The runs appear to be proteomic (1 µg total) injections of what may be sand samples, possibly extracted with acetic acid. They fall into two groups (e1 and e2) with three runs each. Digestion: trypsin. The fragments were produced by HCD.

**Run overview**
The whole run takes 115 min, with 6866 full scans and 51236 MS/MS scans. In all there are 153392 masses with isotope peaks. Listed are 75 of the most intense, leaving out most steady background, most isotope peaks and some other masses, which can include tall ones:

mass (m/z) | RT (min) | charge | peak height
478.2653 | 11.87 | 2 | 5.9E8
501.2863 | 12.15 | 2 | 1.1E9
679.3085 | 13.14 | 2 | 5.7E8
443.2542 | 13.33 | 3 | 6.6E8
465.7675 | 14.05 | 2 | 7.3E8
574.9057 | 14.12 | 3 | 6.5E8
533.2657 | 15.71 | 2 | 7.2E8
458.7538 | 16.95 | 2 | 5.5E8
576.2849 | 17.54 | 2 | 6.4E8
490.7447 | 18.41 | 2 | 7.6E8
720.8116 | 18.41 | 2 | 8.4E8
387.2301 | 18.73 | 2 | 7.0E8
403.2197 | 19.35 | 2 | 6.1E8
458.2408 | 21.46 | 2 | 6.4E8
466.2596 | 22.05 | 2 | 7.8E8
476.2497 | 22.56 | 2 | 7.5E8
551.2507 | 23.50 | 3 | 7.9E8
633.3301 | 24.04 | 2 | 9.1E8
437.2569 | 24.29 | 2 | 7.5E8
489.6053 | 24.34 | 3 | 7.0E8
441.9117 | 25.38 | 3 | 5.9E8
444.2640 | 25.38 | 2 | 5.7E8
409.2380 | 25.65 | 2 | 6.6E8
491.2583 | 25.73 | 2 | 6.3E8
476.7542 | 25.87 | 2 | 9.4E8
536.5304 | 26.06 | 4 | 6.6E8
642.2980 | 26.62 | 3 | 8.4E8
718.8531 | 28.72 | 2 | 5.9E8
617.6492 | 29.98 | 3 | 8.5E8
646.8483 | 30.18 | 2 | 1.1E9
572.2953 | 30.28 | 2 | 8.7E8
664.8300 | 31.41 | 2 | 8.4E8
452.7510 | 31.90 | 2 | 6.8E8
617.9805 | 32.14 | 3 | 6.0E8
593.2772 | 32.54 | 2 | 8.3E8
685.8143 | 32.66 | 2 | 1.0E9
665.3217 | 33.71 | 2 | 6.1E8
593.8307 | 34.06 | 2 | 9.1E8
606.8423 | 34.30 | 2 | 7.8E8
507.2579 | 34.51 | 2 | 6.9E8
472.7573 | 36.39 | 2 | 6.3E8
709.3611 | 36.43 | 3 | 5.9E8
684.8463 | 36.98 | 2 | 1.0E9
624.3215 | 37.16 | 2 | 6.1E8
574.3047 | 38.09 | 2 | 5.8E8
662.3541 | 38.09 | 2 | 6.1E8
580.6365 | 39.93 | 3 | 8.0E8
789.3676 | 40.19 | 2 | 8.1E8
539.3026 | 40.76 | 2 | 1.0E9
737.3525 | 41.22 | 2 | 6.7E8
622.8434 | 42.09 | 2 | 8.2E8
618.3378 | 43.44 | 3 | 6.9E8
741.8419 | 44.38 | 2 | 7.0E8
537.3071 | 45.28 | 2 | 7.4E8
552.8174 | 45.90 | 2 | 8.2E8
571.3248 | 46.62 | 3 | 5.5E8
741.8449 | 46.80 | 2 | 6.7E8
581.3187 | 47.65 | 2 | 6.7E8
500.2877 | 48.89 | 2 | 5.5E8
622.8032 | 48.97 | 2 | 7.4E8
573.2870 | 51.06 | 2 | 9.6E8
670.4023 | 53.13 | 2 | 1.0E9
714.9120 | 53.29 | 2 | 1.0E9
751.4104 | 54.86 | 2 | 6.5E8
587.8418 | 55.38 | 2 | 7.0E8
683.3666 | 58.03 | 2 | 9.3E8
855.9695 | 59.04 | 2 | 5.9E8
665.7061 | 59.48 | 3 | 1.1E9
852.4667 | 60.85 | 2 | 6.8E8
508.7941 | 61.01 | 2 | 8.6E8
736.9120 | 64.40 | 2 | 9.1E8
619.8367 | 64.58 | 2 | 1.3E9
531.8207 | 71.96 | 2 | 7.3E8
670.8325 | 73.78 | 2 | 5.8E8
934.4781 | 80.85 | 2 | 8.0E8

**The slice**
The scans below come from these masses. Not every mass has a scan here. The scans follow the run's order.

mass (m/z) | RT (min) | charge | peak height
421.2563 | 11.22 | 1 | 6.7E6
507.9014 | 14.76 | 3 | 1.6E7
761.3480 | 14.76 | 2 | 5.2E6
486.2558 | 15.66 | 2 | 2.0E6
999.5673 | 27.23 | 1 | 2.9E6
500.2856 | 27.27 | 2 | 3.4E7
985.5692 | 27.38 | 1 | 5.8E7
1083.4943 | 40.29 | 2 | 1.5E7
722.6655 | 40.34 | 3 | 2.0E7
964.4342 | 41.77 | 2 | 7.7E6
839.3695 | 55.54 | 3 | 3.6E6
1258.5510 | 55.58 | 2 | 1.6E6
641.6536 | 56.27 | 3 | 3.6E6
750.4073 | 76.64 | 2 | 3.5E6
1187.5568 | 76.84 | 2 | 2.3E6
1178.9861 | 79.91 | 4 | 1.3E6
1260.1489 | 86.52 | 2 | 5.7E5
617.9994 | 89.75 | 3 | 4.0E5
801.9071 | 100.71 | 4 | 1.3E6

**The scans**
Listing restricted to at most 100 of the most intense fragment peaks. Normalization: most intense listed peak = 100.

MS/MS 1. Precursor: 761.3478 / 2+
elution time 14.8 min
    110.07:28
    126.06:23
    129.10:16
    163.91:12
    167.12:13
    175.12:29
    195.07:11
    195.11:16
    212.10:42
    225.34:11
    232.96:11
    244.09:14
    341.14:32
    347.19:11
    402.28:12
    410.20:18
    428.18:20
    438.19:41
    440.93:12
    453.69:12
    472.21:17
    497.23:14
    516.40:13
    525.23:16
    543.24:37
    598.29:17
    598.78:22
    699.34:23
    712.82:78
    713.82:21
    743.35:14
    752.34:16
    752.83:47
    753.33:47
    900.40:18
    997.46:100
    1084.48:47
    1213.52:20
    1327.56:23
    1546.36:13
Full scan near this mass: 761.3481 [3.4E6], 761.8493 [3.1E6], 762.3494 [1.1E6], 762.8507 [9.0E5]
Interpretation: PPNESPSNGVAHC[Carbamidomethyl]R
Probability: 99%
Close rivals: none
Identified fragments: immonium H at 110.07, a2 at 167.12, y1 at 175.12, b2 at 195.11, int. PN at 212.10, int. NE at 244.09, int. PNE at 341.14, a4 at 410.20, int. PNES at 428.18, b4 at 438.19, y3 at 472.21, a5 at 497.23, b5 at 525.23, y4 at 543.24, y6 at 699.34, y13++ at 712.82, prec-H2O++ at 752.34, prec-NH3++ at 752.83, prec-NH3++ M+1 at 753.33, y8 at 900.40, y9 at 997.46, y10 at 1084.48, y11 at 1213.52, y12 at 1327.56

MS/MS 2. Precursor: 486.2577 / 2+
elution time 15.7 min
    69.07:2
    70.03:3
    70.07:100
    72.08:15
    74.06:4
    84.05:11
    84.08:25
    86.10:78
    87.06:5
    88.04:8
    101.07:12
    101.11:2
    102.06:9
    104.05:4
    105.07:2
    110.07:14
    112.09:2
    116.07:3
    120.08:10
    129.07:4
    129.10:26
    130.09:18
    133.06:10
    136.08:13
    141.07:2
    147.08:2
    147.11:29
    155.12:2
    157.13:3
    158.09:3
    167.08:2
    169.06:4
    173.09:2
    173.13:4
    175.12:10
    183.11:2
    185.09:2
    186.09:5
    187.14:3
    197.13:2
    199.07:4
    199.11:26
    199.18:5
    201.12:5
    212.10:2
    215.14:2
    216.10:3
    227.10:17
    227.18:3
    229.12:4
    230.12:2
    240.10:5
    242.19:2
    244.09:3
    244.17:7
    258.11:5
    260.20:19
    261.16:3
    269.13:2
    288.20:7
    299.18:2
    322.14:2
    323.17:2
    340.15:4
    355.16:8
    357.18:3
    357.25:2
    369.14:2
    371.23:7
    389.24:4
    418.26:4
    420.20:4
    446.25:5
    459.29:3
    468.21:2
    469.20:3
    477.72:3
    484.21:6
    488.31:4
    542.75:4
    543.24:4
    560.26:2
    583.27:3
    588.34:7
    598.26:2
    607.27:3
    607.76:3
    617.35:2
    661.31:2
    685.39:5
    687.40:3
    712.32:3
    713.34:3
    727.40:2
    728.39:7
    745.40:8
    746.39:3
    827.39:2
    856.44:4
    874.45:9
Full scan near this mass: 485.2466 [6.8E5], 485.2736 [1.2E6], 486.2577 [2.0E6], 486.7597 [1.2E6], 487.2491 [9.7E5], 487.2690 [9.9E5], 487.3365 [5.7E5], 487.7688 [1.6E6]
Interpretation: PEQEVELK
Probability: 99%
Close rivals: none
Identified fragments: immonium P at 70.07, immonium V at 72.08, immonium E-H2O at 84.05, immonium K-NH3 at 84.08, immonium L/I at 86.10, immonium Q at 101.07, immonium K at 101.11, immonium E at 102.06, y1-H2O at 129.10, y1-NH3 at 130.09, y1 at 147.11, a2 at 199.11, int. EV-CO at 201.12, b2 at 227.10, int. EV at 229.12, int. EQ-CO at 230.12, int. EQ-H2O at 240.10, y2-H2O at 242.19, int. EQ at 258.11, y2 at 260.20, b3 at 355.16, int. QEV at 357.18, y3-H2O at 371.23, y3 at 389.24, b4 at 484.21, y4 at 488.31, b5 at 583.27, y5 at 617.35, b6 at 712.32, y6-H2O at 727.40, y6-NH3 at 728.39, y6 at 745.40, y7-H2O at 856.44, y7 at 874.45

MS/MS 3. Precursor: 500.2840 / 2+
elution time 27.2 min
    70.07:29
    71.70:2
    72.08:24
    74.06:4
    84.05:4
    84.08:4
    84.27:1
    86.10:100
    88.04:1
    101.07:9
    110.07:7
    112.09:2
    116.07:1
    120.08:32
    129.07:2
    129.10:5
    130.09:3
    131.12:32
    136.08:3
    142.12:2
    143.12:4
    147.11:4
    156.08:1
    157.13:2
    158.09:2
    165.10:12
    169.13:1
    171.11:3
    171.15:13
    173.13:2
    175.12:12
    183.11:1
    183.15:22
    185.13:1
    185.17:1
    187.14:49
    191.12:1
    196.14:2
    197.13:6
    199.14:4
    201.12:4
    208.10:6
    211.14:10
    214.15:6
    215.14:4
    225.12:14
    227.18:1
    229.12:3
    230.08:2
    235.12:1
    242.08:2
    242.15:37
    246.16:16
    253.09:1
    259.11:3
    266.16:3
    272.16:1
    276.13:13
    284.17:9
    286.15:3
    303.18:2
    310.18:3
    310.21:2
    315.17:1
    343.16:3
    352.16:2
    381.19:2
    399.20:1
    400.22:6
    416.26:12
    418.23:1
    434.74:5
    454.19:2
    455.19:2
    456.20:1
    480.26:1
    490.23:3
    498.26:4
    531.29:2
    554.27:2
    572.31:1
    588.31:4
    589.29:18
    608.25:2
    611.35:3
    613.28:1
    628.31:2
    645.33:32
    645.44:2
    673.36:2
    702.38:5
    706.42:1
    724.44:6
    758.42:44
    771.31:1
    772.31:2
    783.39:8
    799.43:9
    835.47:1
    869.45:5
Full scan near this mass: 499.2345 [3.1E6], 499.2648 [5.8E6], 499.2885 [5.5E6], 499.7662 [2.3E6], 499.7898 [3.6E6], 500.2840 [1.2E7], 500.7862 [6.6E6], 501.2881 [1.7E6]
Interpretation: LQIGGDIQR
Probability: 99%
Close rivals: none
Identified fragments: immonium Q-NH3 at 84.05, immonium L/I at 86.10, immonium D at 88.04, immonium Q at 101.07, immonium R-NH3 at 112.09, y1-NH3 at 158.09, y1 at 175.12, a2 at 214.15, b2-NH3 at 225.12, int. GGD at 230.08, b2 at 242.15, y2-NH3 at 286.15, y2 at 303.18, int. IGGD at 343.16, y3 at 416.26, y8-H2O++ at 434.74, y4 at 531.29, y5 at 588.31, y6-NH3 at 628.31, y6 at 645.33, y7 at 758.42, y8-NH3 at 869.45

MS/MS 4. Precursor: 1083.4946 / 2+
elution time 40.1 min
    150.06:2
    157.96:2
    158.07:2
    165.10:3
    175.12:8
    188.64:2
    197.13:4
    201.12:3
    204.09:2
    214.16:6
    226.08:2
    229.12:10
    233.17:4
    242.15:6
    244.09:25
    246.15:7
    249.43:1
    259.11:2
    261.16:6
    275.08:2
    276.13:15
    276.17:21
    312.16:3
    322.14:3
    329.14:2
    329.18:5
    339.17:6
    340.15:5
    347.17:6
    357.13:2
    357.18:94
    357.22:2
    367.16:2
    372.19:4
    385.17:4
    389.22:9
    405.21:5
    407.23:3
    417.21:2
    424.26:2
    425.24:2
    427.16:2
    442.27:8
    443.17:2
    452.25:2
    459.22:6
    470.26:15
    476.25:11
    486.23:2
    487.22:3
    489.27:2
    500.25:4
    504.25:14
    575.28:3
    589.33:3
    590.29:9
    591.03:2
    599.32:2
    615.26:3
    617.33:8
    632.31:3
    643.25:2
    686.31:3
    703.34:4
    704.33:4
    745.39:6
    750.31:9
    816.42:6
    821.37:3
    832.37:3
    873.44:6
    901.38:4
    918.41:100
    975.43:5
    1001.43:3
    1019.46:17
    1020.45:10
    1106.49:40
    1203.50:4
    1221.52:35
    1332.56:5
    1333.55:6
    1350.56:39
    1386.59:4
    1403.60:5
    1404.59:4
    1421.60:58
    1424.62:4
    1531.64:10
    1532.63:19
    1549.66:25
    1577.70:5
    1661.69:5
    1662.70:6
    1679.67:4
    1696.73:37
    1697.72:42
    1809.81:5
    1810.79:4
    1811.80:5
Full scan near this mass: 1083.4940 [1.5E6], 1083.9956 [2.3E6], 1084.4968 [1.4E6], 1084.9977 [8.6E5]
Interpretation: IDQIFQAEDSTPAC[Carbamidomethyl]NAETR
Probability: 99%
Close rivals: none
Identified fragments: y1 at 175.12, a2 at 201.12, int. QI-CO at 214.16, b2 at 229.12, int. IF-CO at 233.17, int. QI at 242.15, int. DQ at 244.09, int. IF at 261.16, int. C[Carbamidomethyl]N at 275.08, int. FQ at 276.13, y2 at 276.17, a3 at 329.18, b3-H2O at 339.17, b3-NH3 at 340.15, int. FQA at 347.17, b3 at 357.18, int. QIF at 389.22, y3 at 405.21, a4 at 442.27, int. PAC[Carbamidomethyl]N at 443.17, b4-H2O at 452.25, y4-NH3 at 459.22, b4 at 470.26, y4 at 476.25, int. DQIF at 504.25, a5 at 589.33, y5 at 590.29, b5-H2O at 599.32, b5 at 617.33, int. PAC[Carbamidomethyl]NAE at 643.25, b6 at 745.39, y6 at 750.31, b7 at 816.42, y7 at 821.37, y8-NH3 at 901.38, y8 at 918.41, y9 at 1019.46, y10 at 1106.49, y11-H2O at 1203.50, y11 at 1221.52, y12-H2O at 1332.56, y12-NH3 at 1333.55, y12 at 1350.56, y13 at 1421.60, y14-H2O at 1531.64, y14-NH3 at 1532.63, y14 at 1549.66, y15 at 1696.73, y15 M+1 at 1697.72, y16 at 1809.81

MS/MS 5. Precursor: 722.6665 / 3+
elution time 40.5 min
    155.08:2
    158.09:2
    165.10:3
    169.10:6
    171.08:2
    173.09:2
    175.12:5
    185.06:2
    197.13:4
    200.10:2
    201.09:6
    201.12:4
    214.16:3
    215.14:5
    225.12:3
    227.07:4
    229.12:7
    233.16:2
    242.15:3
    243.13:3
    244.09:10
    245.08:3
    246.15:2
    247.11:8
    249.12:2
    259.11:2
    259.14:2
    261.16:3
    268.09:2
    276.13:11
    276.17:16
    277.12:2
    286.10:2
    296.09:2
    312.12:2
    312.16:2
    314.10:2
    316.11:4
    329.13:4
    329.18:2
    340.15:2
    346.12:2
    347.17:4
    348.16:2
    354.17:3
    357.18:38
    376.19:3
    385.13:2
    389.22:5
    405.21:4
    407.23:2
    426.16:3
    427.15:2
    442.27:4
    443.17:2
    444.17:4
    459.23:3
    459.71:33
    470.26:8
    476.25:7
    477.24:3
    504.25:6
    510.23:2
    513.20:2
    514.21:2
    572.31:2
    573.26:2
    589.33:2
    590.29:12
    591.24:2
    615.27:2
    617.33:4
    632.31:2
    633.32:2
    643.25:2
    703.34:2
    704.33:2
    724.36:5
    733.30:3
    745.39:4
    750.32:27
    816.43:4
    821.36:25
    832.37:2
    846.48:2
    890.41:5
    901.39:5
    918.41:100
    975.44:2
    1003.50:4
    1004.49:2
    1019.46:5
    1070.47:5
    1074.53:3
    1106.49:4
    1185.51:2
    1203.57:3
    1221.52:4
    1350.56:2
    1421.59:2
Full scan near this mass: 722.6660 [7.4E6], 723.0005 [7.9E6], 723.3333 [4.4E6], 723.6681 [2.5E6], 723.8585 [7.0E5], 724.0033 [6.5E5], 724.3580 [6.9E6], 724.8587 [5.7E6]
Same neutral mass as scan 4, in a different charge state and at about the same time. Recurring here: that scan's y6, y7, y8, y9, y10, y11, y12 and y13.
Interpretation: IDQIFQAEDSTPAC[Carbamidomethyl]NAETR
Probability: 99%
Close rivals: none
Identified fragments: y1-NH3 at 158.09, int. PA at 169.10, int. AE-CO at 173.09, y1 at 175.12, int. QA at 200.10, int. AE at 201.09, a2 at 201.12, int. QI-CO at 214.16, int. ED-H2O at 227.07, b2 at 229.12, int. IF-CO at 233.16, int. QI at 242.15, int. DQ at 244.09, int. ED at 245.08, y2-NH3 at 259.14, int. IF at 261.16, int. FQ at 276.13, y2 at 276.17, int. AED at 316.11, int. PAC[Carbamidomethyl] at 329.13, a3 at 329.18, b3-NH3 at 340.15, int. AC[Carbamidomethyl]N at 346.12, int. FQA at 347.17, b3 at 357.18, int. QIF at 389.22, y3 at 405.21, a4 at 442.27, int. PAC[Carbamidomethyl]N at 443.17, int. QAED at 444.17, y8++ at 459.71, b4 at 470.26, y4 at 476.25, int. DQIF at 504.25, y9++ at 510.23, int. PAC[Carbamidomethyl]NA at 514.21, y5-NH3 at 573.26, a5 at 589.33, y5 at 590.29, b5 at 617.33, int. PAC[Carbamidomethyl]NAE at 643.25, y6-NH3 at 733.30, b6 at 745.39, y6 at 750.32, b7 at 816.43, y7 at 821.36, y8-NH3 at 901.39, y8 at 918.41, y9 at 1019.46, y10 at 1106.49, y11 at 1221.52, y12 at 1350.56, y13 at 1421.59

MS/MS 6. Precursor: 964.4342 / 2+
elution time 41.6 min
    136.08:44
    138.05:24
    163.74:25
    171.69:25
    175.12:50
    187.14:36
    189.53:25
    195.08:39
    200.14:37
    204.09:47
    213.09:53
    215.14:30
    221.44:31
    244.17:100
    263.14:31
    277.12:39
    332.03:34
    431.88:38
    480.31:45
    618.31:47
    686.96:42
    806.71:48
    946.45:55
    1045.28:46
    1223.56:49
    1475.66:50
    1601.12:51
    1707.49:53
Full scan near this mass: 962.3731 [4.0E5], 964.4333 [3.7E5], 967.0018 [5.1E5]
Interpretation: unknown

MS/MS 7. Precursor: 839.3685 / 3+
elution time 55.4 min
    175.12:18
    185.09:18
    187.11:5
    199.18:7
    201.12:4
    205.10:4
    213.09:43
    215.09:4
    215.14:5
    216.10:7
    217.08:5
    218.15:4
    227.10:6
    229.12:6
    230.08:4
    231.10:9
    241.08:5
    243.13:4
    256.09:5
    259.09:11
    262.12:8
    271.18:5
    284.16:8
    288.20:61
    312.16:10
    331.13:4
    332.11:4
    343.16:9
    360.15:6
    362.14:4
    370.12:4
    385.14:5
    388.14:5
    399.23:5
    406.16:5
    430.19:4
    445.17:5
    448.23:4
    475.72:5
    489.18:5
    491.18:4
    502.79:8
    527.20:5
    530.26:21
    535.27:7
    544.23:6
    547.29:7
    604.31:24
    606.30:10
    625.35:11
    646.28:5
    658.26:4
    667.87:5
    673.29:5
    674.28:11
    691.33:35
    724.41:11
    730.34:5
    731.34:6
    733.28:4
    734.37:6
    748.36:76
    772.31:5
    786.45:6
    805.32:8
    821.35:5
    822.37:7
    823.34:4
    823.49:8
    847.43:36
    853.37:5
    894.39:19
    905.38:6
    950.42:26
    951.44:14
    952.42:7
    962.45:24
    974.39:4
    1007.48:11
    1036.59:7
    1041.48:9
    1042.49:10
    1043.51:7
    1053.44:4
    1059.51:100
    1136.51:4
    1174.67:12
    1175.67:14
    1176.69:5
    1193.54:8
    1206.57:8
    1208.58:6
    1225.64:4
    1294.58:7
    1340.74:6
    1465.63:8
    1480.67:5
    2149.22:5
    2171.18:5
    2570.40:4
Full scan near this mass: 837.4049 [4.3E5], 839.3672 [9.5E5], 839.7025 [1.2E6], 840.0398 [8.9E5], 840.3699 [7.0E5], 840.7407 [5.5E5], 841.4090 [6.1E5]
Interpretation: FNSENVMTEEEFPDVGSGGSDLR
Probability: 99%
Close rivals: none
Identified fragments: y1 at 175.12, int. PD-CO at 185.09, int. DL-CO at 201.12, int. PD at 213.09, int. SE at 217.08, int. DL at 229.12, int. TE at 231.10, int. EE-H2O at 241.08, int. EE at 259.09, b2 at 262.12, y2-NH3 at 271.18, y2 at 288.20, int. PDV at 312.16, int. NSE at 331.13, int. ENV at 343.16, int. FPD at 360.15, int. MTE at 362.14, int. EEF at 406.16, int. SENV at 430.19, int. NSEN at 445.17, int. TEEE at 489.18, int. MTEE at 491.18, y11++ at 530.26, y5 at 547.29, y6 at 604.31, b6-H2O at 673.29, b6-NH3 at 674.28, y8-H2O at 730.34, y8-NH3 at 731.34, y8 at 748.36, b7-NH3 at 805.32, y9 at 847.43, b8-H2O at 905.38, y10 at 962.45, y11-NH3 at 1042.49, y11 at 1059.51, y12 at 1206.57

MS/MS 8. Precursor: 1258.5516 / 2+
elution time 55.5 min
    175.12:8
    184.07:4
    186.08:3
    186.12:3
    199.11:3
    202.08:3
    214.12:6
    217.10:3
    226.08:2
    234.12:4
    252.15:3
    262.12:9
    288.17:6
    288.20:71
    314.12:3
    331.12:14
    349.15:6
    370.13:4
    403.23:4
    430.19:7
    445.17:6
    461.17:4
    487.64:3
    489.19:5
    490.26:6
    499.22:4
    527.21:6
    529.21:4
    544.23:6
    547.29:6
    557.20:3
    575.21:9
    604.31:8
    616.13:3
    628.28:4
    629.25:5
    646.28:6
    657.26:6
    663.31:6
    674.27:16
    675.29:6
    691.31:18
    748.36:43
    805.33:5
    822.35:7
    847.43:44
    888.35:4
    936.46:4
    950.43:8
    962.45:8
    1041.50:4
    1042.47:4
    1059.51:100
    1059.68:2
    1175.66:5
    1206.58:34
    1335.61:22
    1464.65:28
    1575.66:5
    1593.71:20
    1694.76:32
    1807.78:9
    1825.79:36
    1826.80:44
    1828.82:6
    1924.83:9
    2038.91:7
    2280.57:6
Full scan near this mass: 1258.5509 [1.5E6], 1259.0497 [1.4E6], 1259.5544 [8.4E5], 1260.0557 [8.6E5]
Same neutral mass as scan 7, in a different charge state and at about the same time. The peaks in common include that scan's y2, y5, y6, y8, y9, y10, y11 and y12.
Interpretation: FNSENVMTEEEFPDVGSGGSDLR
Probability: 99%
Close rivals: none
Identified fragments: y1 at 175.12, int. NV-CO at 186.12, int. NS at 202.08, int. NV at 214.12, a2 at 234.12, b2 at 262.12, y2 at 288.20, int. NSE at 331.12, b3 at 349.15, y3 at 403.23, int. SENV at 430.19, int. NSEN at 445.17, b4-NH3 at 461.17, y4 at 490.26, y5 at 547.29, b5-NH3 at 575.21, y6 at 604.31, a6 at 663.31, b6-NH3 at 674.27, b6 at 691.31, y8 at 748.36, b7-NH3 at 805.33, b7 at 822.35, y9 at 847.43, y10 at 962.45, y11-H2O at 1041.50, y11-NH3 at 1042.47, y11 at 1059.51, y12 at 1206.58, y13 at 1335.61, y14 at 1464.65, y15 at 1593.71, y16 at 1694.76, b16-H2O at 1807.78, b16 at 1825.79, b16 M+1 at 1826.80, y19 at 2038.91

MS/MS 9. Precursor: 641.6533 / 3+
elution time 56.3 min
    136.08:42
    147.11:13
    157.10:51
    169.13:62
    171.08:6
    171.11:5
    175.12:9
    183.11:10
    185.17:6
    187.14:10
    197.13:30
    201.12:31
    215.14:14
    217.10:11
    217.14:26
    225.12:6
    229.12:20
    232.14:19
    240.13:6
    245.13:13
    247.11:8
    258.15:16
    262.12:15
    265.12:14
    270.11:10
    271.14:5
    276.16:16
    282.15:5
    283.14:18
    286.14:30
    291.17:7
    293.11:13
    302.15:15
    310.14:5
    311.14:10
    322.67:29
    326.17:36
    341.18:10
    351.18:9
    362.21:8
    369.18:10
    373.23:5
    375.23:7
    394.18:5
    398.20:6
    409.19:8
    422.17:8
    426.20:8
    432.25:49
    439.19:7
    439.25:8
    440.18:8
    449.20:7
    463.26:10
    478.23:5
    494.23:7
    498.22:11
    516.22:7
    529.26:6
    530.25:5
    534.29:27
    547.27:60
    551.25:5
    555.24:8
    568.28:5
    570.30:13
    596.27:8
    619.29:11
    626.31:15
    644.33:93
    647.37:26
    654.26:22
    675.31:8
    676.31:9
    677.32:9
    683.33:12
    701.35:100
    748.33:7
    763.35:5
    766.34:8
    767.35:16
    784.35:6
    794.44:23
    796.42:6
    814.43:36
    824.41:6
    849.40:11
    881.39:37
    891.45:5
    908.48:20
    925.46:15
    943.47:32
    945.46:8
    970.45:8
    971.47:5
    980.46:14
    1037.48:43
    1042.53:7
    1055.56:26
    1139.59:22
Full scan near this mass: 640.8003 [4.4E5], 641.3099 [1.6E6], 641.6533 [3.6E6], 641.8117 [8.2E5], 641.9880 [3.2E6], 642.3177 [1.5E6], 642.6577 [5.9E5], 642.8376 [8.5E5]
Interpretation: no peptide assigned

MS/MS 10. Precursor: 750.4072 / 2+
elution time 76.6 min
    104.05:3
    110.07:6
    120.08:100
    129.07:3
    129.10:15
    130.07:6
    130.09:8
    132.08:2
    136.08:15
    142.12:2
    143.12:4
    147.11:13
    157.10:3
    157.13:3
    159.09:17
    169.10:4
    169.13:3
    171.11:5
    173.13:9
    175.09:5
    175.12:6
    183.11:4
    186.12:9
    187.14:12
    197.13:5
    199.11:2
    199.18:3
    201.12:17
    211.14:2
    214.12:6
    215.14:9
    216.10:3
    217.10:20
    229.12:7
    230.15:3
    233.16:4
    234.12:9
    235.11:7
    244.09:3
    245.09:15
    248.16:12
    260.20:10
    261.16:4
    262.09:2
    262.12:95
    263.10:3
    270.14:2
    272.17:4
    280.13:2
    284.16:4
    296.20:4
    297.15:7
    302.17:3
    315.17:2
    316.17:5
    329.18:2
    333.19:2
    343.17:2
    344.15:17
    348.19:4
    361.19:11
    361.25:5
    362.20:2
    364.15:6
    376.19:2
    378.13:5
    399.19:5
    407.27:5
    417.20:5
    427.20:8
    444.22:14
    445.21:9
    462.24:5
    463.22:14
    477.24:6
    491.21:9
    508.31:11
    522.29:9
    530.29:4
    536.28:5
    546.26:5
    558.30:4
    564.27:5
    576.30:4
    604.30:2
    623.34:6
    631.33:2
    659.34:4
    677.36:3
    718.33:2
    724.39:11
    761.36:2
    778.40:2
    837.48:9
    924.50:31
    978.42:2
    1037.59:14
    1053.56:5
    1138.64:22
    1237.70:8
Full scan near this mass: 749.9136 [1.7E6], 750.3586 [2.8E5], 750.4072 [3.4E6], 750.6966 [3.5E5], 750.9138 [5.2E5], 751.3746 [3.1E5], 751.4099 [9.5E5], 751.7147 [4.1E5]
Interpretation: FNVTISLTDFITK picked at isotope +1
Probability: 90%
Close rivals: none
Identified fragments: immonium F at 120.08, y1-H2O at 129.10, y1-NH3 at 130.09, y1 at 147.11, int. VT-CO at 173.13, int. VT-H2O at 183.11, int. NV-CO at 186.12, int. TI-CO at 187.14, int. TI-H2O at 197.13, int. VT at 201.12, int. NV at 214.12, int. TI at 215.14, y2-H2O at 230.15, int. FI-CO at 233.16, a2 at 234.12, b2-NH3 at 245.09, y2 at 248.16, int. FI at 261.16, b2 at 262.12, int. TIS-H2O at 284.16, int. NVT-H2O at 297.15, int. TIS at 302.17, int. NVT at 315.17, a3 at 333.19, b3 at 361.19, y3 at 361.25, int. TDF at 364.15, int. DFI at 376.19, b4-H2O at 444.22, b4-NH3 at 445.21, b4 at 462.24, int. LTDF at 477.24, y4 at 508.31, y5 at 623.34, y6 at 724.39, y7 at 837.48, y8 at 924.50, y9 at 1037.59, y10 at 1138.64, y11 at 1237.70

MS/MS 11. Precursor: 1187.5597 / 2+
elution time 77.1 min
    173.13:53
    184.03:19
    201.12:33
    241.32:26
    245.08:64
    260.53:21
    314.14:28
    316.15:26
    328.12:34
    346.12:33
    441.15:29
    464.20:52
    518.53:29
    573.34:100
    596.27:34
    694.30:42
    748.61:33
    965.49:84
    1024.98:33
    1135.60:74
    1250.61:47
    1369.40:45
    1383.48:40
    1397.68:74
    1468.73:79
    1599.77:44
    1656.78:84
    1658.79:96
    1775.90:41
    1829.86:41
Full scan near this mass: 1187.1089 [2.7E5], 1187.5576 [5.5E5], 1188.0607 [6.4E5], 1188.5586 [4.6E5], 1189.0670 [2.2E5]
Interpretation: SIDETTAGMAFDGINFMGQQLK
Probability: 90%
Close rivals: none
Identified fragments: a2 at 173.13, b2 at 201.12, int. DE at 245.08, int. GQQ at 314.14, b3 at 316.15, int. DET-H2O at 328.12, int. DET at 346.12, int. FMGQ at 464.20, y5 at 573.34, y8 at 965.49, y10 at 1135.60, y11 at 1250.61, y12 at 1397.68, y13 at 1468.73, y14 at 1599.77, y15 at 1656.78

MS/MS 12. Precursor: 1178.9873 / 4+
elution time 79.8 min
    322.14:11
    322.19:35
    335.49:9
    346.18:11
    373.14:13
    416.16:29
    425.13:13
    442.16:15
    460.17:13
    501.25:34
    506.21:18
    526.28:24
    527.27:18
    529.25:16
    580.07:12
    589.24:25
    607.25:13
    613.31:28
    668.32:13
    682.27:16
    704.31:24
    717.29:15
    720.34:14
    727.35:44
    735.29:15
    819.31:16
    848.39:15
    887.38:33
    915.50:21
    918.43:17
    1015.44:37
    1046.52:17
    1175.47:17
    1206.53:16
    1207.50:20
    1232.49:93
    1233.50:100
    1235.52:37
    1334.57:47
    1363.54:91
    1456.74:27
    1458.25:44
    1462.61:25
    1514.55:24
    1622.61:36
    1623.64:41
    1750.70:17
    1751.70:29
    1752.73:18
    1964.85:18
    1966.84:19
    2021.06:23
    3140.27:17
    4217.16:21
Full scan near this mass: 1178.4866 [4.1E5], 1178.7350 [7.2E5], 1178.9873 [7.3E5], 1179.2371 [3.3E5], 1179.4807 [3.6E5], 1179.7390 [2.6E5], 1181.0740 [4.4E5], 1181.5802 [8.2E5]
Interpretation: ENESFQTC[Carbamidomethyl]GTAC[Carbamidomethyl]EPTC[Carbamidomethyl]GLPTPTFC[Carbamidomethyl]TLQC[Carbamidomethyl]VMGC[Carbamidomethyl]QC[Carbamidomethyl]NSGFFR picked at isotope +3
Probability: 90%
Close rivals: none
Identified fragments: y2 at 322.19, int. PTF at 346.18, b3 at 373.14, int. PTC[Carbamidomethyl]G at 416.16, b4-H2O at 442.16, b4 at 460.17, int. LQC[Carbamidomethyl]V at 501.25, int. PTFC[Carbamidomethyl] at 506.21, y4 at 526.28, int. PTC[Carbamidomethyl]GL at 529.25, int. PTFC[Carbamidomethyl]T at 607.25, y5 at 613.31, y11++ at 682.27, int. PTPTFC[Carbamidomethyl] at 704.31, b6-H2O at 717.29, int. PTFC[Carbamidomethyl]TL at 720.34, y6 at 727.35, b6 at 735.29, b7-NH3 at 819.31, y7 at 887.38, y8 at 1015.44, y9 at 1175.47, y10 at 1232.49, y10 M+1 at 1233.50, y20++ at 1235.52, y22++ at 1334.57, y11 at 1363.54, y12 at 1462.61, b13 at 1514.55, y13 at 1622.61, y14 at 1750.70, y14 M+1 at 1751.70, y16 at 1964.85

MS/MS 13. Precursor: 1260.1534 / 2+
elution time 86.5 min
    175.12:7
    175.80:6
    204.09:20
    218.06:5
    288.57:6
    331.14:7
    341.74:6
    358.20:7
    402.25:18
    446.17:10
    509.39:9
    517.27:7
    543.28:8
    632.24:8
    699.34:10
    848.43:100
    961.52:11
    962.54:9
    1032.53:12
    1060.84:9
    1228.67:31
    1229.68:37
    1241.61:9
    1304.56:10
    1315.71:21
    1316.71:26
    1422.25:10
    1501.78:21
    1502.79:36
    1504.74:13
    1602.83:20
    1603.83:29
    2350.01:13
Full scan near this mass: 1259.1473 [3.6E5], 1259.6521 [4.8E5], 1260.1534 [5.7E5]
Interpretation: VSLC[Carbamidomethyl]GLDGLTWSPVAIPSFDNIR picked at isotope +2
Probability: 90%
Close rivals: none
Identified fragments: y1 at 175.12, int. C[Carbamidomethyl]G at 218.06, int. LC[Carbamidomethyl]G at 331.14, y3 at 402.25, int. C[Carbamidomethyl]GLD at 446.17, y4 at 517.27, y7 at 848.43, y8 at 961.52, y11 at 1228.67, y11 M+1 at 1229.68, y12 at 1315.71, y12 M+1 at 1316.71, y13 at 1501.78, y13 M+1 at 1502.79, y14 at 1602.83, y14 M+1 at 1603.83

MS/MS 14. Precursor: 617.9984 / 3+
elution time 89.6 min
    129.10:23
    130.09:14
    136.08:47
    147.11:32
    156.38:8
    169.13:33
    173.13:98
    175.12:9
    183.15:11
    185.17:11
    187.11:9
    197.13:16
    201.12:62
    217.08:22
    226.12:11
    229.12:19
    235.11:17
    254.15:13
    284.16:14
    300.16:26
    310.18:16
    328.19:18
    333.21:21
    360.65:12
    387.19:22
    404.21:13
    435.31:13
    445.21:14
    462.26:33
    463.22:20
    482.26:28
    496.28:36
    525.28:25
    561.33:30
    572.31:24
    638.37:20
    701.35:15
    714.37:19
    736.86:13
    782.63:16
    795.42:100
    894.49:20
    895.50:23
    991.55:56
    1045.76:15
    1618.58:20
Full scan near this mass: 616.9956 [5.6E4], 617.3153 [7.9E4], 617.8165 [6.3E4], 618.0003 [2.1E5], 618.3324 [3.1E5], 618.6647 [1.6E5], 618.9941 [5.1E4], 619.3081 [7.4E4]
Interpretation: no peptide assigned

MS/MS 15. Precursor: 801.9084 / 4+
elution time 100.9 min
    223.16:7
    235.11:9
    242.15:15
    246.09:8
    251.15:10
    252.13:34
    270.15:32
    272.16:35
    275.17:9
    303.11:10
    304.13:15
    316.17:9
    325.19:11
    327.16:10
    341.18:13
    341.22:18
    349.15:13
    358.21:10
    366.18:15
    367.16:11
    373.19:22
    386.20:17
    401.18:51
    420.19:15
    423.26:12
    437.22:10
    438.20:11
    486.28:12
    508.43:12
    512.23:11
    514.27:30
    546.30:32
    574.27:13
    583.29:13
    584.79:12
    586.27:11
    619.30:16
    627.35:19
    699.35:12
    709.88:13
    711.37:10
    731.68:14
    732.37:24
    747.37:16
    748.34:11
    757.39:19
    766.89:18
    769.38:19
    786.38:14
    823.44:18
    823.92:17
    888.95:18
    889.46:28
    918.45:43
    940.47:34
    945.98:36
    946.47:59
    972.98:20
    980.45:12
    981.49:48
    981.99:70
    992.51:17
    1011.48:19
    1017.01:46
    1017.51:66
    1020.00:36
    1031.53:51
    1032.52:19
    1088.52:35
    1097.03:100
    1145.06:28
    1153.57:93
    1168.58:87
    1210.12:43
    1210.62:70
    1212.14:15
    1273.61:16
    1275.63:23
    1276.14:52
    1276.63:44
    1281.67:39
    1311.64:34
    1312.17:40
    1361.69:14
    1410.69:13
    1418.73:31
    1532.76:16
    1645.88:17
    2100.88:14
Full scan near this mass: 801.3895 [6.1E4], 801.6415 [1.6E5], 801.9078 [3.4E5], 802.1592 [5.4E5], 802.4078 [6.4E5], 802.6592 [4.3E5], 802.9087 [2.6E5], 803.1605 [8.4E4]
Interpretation: SIANPTAMILC[Carbamidomethyl]AANMLNHLHLDAWGNSLR
Probability: 90%
Close rivals: none
Identified fragments: int. HL-CO at 223.16, int. NM at 246.09, int. HL at 251.15, int. PTA-H2O at 252.13, int. PTA at 270.15, b3 at 272.16, int. C[Carbamidomethyl]AA at 303.11, int. TAM at 304.13, int. AMI at 316.17, y3-NH3 at 358.21, int. HLD at 366.18, b4 at 386.20, int. PTAM at 401.18, int. PTAMI at 514.27, y5 at 546.30, y10++ at 584.79, int. PTAMIL at 627.35, y12++ at 709.88, y19+++ at 731.68, y6 at 732.37, y13++ at 766.89, y20+++ at 769.38, b8 at 786.38, y14++ at 823.44, y15++ at 888.95, y15++ M+1 at 889.46, y8 at 918.45, y25+++ at 940.47, y16++ at 945.98, y16++ M+1 at 946.47, y17-NH3++ at 972.98, y17++ at 981.49, y17++ M+1 at 981.99, y18++ at 1017.01, y18++ M+1 at 1017.51, y9 at 1031.53, y19-NH3++ at 1088.52, y19++ at 1097.03, y20-NH3++ at 1145.06, y20++ at 1153.57, y10 at 1168.58, y21++ at 1210.12, y21++ M+1 at 1210.62, y22++ at 1275.63, y11 at 1281.67, y24++ at 1361.69, b14-H2O at 1410.69, y12 at 1418.73, y13 at 1532.76, y14 at 1645.88

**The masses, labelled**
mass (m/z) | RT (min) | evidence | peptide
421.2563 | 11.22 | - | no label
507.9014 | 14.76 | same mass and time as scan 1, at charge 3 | PPNESPSNGVAHC[Carbamidomethyl]R
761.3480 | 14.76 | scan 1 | PPNESPSNGVAHC[Carbamidomethyl]R
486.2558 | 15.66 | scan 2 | PEQEVELK
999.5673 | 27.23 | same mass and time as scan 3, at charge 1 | LQIGGDIQR
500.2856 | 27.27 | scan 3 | LQIGGDIQR
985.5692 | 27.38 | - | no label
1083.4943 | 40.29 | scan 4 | IDQIFQAEDSTPAC[Carbamidomethyl]NAETR
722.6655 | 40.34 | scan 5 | IDQIFQAEDSTPAC[Carbamidomethyl]NAETR
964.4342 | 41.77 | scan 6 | no label
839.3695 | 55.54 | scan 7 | FNSENVMTEEEFPDVGSGGSDLR
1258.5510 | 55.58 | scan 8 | FNSENVMTEEEFPDVGSGGSDLR
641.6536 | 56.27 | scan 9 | no label
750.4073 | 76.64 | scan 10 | FNVTISLTDFITK picked at isotope +1
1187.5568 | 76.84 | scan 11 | SIDETTAGMAFDGINFMGQQLK
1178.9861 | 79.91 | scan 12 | ENESFQTC[Carbamidomethyl]GTAC[Carbamidomethyl]EPTC[Carbamidomethyl]GLPTPTFC[Carbamidomethyl]TLQC[Carbamidomethyl]VMGC[Carbamidomethyl]QC[Carbamidomethyl]NSGFFR picked at isotope +3
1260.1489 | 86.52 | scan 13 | VSLC[Carbamidomethyl]GLDGLTWSPVAIPSFDNIR picked at isotope +2
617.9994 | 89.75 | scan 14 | no label
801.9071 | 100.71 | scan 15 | SIANPTAMILC[Carbamidomethyl]AANMLNHLHLDAWGNSLR